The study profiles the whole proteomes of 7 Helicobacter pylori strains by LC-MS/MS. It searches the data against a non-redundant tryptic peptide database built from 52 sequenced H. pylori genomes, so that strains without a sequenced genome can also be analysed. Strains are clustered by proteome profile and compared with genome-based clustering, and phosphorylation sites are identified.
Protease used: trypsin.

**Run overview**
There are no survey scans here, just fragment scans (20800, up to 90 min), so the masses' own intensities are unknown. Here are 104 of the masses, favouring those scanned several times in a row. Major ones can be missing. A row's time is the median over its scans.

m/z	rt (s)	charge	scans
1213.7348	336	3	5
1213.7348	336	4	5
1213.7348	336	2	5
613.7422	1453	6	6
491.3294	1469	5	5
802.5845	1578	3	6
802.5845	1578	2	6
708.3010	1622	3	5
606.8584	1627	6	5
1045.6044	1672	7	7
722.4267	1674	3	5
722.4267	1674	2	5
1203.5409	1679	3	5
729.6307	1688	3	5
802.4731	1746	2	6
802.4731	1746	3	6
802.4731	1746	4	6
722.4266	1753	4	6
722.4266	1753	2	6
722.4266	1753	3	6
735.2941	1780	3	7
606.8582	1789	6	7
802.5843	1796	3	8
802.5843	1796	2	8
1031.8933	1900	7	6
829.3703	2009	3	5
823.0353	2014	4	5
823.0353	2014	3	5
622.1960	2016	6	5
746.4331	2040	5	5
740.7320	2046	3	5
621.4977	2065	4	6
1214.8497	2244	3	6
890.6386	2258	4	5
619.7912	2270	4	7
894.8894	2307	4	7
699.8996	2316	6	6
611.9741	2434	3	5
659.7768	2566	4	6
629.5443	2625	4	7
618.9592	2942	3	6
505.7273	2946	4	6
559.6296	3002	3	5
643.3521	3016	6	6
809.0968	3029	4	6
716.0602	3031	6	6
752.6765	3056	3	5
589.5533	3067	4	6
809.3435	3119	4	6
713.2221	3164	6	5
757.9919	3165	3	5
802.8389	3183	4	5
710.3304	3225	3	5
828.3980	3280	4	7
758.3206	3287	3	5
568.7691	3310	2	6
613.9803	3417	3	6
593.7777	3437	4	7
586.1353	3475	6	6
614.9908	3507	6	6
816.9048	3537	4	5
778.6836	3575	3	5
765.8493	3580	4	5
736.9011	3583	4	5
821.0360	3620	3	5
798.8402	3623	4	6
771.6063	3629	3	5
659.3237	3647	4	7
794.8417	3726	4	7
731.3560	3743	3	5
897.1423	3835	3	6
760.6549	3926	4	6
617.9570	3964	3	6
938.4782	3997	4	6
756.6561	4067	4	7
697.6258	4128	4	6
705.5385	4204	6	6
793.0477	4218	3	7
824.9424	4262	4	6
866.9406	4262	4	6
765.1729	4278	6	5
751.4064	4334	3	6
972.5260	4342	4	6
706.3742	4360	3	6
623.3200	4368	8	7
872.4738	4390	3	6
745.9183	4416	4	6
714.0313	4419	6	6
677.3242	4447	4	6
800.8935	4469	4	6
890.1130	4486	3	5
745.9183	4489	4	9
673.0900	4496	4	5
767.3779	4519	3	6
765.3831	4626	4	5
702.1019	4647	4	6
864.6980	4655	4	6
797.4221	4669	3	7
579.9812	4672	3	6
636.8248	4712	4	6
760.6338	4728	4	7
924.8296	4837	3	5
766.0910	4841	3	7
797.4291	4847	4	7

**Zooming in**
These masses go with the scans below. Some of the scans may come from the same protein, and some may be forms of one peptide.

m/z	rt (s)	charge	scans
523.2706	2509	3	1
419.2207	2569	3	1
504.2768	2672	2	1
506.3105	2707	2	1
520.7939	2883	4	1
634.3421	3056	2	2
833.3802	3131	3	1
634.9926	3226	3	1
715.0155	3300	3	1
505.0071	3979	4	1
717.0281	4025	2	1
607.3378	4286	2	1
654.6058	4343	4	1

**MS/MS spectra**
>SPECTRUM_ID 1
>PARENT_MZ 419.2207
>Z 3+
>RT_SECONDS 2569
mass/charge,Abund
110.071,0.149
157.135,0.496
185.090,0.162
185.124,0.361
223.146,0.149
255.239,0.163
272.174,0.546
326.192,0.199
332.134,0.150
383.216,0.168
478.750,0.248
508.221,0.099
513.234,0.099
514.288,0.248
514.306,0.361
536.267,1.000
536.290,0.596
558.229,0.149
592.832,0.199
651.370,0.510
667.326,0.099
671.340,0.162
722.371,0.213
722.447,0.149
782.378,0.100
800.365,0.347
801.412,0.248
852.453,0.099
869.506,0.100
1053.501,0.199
Peak identities:
110.071: immonium H
157.135: a2
272.174: y2
478.750: y8 2+
514.306: y4
536.267: y9 2+
651.370: y5
852.453: y7-NH3
1053.501: y9-H2O
Sequences that fit:
1. ALDSFAHLEPR [99%]
Protein: a variant or close relative of ATP-dependent protease subunit HslV (hslV, Q9ZLW2)

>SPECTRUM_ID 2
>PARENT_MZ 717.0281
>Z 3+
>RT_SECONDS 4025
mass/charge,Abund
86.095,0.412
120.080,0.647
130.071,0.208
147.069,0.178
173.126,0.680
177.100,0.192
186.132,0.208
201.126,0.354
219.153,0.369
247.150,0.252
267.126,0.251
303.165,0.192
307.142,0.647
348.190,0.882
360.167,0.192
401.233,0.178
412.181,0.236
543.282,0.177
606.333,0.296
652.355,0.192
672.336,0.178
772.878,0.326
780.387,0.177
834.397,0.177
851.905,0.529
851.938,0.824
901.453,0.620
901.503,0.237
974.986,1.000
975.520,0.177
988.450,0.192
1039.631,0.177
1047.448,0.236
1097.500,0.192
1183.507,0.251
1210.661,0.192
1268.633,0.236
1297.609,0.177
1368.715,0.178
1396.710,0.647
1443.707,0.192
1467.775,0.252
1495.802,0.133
Peak identities:
86.095: immonium L/I
120.080: immonium F
173.126: a2
201.126: b2
307.142: y2
348.190: b3
606.333: y5
772.878: y12 2+
851.905: y14 2+
901.453: y15 2+
974.986: y16 2+
1268.633: y10
1396.710: b12-H2O
Sequences that fit:
1. SLFVSAFETFREESLVC(cam)K [90%]
Protein: Hydrogenase maturation factor HypA (hypA, A0A293UX62)

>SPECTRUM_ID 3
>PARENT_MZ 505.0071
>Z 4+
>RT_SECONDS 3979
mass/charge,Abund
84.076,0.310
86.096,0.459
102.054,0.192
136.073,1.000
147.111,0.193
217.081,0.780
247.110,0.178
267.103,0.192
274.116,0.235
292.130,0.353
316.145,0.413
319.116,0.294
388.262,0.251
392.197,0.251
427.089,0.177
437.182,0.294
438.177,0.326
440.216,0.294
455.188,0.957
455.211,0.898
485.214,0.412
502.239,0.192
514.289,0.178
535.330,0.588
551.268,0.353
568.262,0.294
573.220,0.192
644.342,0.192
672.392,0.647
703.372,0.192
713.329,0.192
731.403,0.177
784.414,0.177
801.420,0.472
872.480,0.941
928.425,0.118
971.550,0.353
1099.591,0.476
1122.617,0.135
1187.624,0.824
Peak identities:
86.096: immonium L/I
136.073: immonium Y
147.111: y1
274.116: b2-H2O
292.130: b2
388.262: y4
437.182: b3-H2O
438.177: b3-NH3
455.188: b3
535.330: y5
672.392: y6
713.329: b5-H2O
784.414: y7-NH3
801.420: y7
872.480: y8
971.550: y9
1187.624: y11
Sequences that fit:
1. QYYIYVSEVAEHFAGLK [99%]
Protein: Heme oxygenase HugZ (hugZ, O25087)

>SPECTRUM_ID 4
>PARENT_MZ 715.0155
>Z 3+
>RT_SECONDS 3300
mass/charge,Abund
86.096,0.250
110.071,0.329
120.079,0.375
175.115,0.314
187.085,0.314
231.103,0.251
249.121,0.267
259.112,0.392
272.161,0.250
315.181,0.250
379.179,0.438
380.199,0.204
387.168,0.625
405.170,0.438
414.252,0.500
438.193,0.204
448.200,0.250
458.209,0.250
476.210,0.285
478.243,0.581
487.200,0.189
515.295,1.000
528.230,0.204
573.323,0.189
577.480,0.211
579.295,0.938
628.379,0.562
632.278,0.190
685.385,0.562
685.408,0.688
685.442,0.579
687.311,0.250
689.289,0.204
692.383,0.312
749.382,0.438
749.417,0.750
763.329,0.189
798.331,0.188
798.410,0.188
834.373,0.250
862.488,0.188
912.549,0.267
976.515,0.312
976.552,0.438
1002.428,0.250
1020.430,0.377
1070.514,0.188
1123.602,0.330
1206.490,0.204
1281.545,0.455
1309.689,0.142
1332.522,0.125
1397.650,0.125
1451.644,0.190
Peak identities:
86.096: immonium L/I
120.079: immonium F
249.121: a2
259.112: b2-H2O
272.161: GIT internal
315.181: y3-CH4SO
379.179: y3
387.168: b3-H2O
405.170: b3
414.252: y4-CH4SO
458.209: b4-H2O
476.210: b4
478.243: y4
515.295: y5-CH4SO
579.295: y5
628.379: y6-CH4SO
685.408: y7-CH4SO
687.311: b6-H2O
692.383: y6
834.373: b7
862.488: y8
976.515: y10
1002.428: b9-H2O
1020.430: b9
1123.602: y11
1206.490: b11-H2O
1281.545: b12
1309.689: y13
1451.644: b14
Sequences that fit:
1. EFQAQTEGEFGGLGITVGM(ox)R [99%]
Protein: PDZ domain-containing protein (F7218_02155, A0A7K1NZ75)

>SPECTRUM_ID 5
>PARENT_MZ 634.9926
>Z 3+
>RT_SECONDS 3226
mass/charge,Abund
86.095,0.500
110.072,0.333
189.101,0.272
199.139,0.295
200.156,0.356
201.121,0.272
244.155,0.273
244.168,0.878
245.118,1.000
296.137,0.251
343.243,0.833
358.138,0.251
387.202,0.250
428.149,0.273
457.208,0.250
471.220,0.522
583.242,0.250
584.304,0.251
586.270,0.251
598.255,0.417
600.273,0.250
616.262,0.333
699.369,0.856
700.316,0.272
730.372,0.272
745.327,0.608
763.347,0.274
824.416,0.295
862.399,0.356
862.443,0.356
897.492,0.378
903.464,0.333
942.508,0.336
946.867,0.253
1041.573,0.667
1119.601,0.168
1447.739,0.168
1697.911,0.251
Peak identities:
86.095: immonium L/I
244.168: y2
358.138: ENN internal
428.149: b4-H2O
457.208: VENN internal
471.220: NNEI internal
598.255: b6-H2O
616.262: b6
745.327: b7-H2O
862.399: b8
1041.573: y9
Sequences that fit:
1. ENDSVAFVVENNEIVPK [60%]
Protein: Chaperone protein ClpB (clpB, P71404), if the peptide is right

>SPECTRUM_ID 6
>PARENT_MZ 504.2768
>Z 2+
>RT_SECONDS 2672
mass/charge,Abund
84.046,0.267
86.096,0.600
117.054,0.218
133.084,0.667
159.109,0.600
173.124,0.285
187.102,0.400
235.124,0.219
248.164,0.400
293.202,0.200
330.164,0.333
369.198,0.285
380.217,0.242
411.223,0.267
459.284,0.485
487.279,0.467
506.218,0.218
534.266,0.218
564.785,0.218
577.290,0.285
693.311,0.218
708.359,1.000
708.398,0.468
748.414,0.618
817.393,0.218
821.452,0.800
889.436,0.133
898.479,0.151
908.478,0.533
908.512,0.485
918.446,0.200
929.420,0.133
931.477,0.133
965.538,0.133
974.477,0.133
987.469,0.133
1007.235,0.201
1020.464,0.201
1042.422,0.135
Peak identities:
84.046: immonium E-H2O
86.096: immonium L/I
248.164: y2
411.223: y7 2+
708.359: y6
821.452: y7
908.478: y8
Sequences that fit:
1. VSISEIMTK [95%]
Protein: a variant or close relative of PDZ domain-containing protein (F7218_02155, A0A7K1NZ75)

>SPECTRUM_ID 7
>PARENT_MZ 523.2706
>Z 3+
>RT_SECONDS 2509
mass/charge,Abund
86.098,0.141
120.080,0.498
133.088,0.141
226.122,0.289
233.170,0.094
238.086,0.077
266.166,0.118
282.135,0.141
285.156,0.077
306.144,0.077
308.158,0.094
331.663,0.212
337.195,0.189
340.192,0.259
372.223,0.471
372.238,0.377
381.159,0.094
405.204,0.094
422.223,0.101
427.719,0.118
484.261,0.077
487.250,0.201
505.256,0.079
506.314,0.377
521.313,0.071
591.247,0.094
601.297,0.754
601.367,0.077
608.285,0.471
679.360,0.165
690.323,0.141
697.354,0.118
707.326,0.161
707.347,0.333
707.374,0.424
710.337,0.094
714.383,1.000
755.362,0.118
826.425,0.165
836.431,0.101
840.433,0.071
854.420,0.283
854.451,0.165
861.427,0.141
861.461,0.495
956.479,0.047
Peak identities:
86.098: immonium L/I
120.080: immonium F
285.156: GLN internal
372.223: y3
381.159: b4
422.223: y7-H2O 2+
427.719: b8 2+
484.261: b9 2+
487.250: y4
591.247: b6-NH3
601.297: y5
608.285: b6
679.360: a7
690.323: b7-NH3
697.354: y6-NH3
707.347: b7
714.383: y6
826.425: a8
854.420: b8
861.461: y7
Sequences that fit:
1. GEHGLNVFINDPQK [99%]
Protein: a variant or close relative of Cytochrome C (C2842_07985, A0A1Q2S621)

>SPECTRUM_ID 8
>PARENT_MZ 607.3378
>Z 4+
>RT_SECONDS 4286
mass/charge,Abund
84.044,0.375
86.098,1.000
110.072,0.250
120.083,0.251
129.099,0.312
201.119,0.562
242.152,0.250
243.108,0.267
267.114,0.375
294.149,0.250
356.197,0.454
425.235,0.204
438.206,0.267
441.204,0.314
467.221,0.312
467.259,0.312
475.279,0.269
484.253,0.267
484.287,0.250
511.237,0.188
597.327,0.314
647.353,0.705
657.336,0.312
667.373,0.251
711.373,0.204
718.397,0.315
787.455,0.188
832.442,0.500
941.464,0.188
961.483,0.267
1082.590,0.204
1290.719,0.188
Peak identities:
84.044: immonium E-H2O
86.098: immonium L/I
201.119: y2-NH3
242.152: IQ internal
243.108: b2
356.197: b3
467.221: b4-NH3
484.253: b4
597.327: b5
647.353: y6
711.373: b6
718.397: y7
832.442: y8
961.483: y9
Sequences that fit:
1. QNIQLNQALIESLENAQGLMAK [70%]
2. QNIQLNQALIQSLENAQGLMAK isolated at M+1 [15%]
Another sequence also explains some of the peaks.
Protein: Chaperone protein ClpB (clpB, P71404) (or a close relative), if the peptide is right

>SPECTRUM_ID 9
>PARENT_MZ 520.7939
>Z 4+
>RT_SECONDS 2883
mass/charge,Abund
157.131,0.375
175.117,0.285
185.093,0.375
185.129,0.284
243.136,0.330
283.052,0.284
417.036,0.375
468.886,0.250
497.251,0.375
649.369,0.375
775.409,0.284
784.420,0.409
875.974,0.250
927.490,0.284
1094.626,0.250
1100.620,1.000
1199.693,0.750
Peak identities:
157.131: a2
175.117: y1
185.129: b2
243.136: LE internal
784.420: b7
1100.620: y9
1199.693: y10
Sequences that fit:
1. ALENKLDPVIGRDEEIIR [90%]
Protein: Chaperone protein ClpB (clpB, P71404)

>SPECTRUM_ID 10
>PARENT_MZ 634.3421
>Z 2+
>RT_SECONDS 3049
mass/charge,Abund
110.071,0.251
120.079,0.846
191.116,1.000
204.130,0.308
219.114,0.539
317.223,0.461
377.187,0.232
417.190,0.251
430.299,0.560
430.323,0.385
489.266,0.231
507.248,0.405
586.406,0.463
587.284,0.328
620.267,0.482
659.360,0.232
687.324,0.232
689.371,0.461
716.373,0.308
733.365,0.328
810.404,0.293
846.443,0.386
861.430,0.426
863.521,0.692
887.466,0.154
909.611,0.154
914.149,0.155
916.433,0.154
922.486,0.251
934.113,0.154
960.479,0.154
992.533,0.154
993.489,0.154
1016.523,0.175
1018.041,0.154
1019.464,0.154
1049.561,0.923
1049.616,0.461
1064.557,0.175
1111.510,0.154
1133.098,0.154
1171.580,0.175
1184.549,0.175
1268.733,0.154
Peak identities:
120.079: immonium F
191.116: a2
204.130: y2
219.114: b2
317.223: y3
430.299: y4
992.533: y9
1049.561: y10
1064.557: b10
Sequences that fit:
1. AFGENYGVLLGK [90%]
Protein: Thiol peroxidase (tpx, A0A1Q2P2V8)

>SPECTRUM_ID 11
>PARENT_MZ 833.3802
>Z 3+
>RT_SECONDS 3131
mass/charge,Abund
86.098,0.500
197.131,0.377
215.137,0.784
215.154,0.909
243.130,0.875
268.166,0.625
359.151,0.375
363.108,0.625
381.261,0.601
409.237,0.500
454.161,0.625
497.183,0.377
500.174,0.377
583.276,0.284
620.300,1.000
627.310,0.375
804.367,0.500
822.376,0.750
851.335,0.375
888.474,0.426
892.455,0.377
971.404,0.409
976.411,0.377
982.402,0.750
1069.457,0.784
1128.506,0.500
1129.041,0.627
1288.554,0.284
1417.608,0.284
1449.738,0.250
Peak identities:
86.098: immonium L/I
215.137: a2
243.130: b2
409.237: b4-H2O
620.300: y5
804.367: y7-H2O
822.376: y7
851.335: y14 2+
982.402: y8
1128.506: y19 2+
Sequences that fit:
1. ELALLQEHFSC(cam)TSC(cam)SDEAC(cam)LK [90%]
Protein: a variant or close relative of Threonine synthase (thrC, O24924)

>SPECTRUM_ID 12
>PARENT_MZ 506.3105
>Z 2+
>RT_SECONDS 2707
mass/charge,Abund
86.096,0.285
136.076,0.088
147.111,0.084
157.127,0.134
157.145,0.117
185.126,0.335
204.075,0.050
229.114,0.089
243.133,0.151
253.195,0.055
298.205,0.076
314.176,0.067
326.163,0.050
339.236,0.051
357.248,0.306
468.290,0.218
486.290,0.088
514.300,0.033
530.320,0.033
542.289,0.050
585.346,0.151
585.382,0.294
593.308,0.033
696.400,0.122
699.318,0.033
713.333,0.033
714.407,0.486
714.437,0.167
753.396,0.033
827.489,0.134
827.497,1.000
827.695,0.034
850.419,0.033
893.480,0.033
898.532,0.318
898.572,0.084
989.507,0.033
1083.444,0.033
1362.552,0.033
Peak identities:
86.096: immonium L/I
147.111: y1
185.126: b2
243.133: IE internal
339.236: y3-H2O
357.248: y3
468.290: y4-H2O
486.290: y4
696.400: y6-H2O
714.407: y6
827.489: y7
898.532: y8
Sequences that fit:
1. IAIEVEPLK [99%]
Protein: Peptide methionine sulfoxide reductase MsrA/MsrB (msrAB, O25011)

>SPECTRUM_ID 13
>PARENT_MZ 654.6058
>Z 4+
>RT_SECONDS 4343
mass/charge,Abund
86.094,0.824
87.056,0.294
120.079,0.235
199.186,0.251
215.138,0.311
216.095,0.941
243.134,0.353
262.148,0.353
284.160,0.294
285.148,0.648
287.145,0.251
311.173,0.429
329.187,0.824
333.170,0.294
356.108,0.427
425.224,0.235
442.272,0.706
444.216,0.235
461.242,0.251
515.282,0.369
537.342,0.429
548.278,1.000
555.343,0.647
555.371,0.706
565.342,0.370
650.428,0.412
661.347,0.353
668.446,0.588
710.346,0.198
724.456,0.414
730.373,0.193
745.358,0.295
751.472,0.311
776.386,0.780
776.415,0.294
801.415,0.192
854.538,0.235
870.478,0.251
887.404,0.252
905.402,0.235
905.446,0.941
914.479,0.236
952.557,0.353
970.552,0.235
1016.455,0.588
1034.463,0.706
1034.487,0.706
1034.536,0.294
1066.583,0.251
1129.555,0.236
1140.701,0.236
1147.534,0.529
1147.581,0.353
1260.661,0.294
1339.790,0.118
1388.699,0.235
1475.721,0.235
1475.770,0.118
Peak identities:
86.094: immonium L/I
87.056: a1
215.138: TI internal
216.095: b2
243.134: LE internal
311.173: b3-H2O
329.187: b3
442.272: b4
444.216: y4-H2O
537.342: b5-H2O
555.343: b5
650.428: b6-H2O
668.446: b6
751.472: b7-H2O
776.386: y7
887.404: y8-H2O
952.557: b9-H2O
970.552: b9
1016.455: y9-H2O
1034.463: y9
1129.555: y10-H2O
1147.534: y10
1388.699: y13
1475.721: y14
Sequences that fit:
1. NTILILTSNVASGALLEENLSEADK [90%]
Protein: a variant or close relative of Chaperone protein ClpB (clpB, P71404)

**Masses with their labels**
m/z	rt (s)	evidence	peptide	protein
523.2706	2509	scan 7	GEHGLNVFINDPQK	a variant or close relative of Cytochrome C (A0A1Q2S621)
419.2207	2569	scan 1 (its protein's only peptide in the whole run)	ALDSFAHLEPR	a variant or close relative of hslV (rests on one peptide)
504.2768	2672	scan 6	VSISEIMTK	a variant or close relative of PDZ domain-containing protein (A0A7K1NZ75)
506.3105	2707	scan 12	IAIEVEPLK	msrAB
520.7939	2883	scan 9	ALENKLDPVIGRDEEIIR	clpB
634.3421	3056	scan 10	AFGENYGVLLGK	tpx
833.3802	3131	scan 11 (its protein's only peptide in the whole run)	ELALLQEHFSC(cam)TSC(cam)SDEAC(cam)LK	a variant or close relative of thrC (rests on one peptide)
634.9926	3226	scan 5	ENDSVAFVVENNEIVPK (uncertain)	clpB, if the peptide is right
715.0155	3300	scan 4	EFQAQTEGEFGGLGITVGM(ox)R	PDZ domain-containing protein (A0A7K1NZ75)
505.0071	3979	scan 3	QYYIYVSEVAEHFAGLK	hugZ
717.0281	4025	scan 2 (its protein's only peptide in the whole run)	SLFVSAFETFREESLVC(cam)K	hypA (rests on one peptide)
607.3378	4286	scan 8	QNIQLNQALIESLENAQGLMAK (uncertain)	clpB (or a close relative), if the peptide is right
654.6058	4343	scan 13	NTILILTSNVASGALLEENLSEADK	a variant or close relative of clpB

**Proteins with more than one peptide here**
- Scans 4 and 6: 2 peptides of PDZ domain-containing protein (F7218_02155, A0A7K1NZ75) or of its close relatives.
- Scans 9 and 13: 2 peptides of Chaperone protein ClpB (clpB, P71404) or of its close relatives. Scans 5 and 8 may belong here too.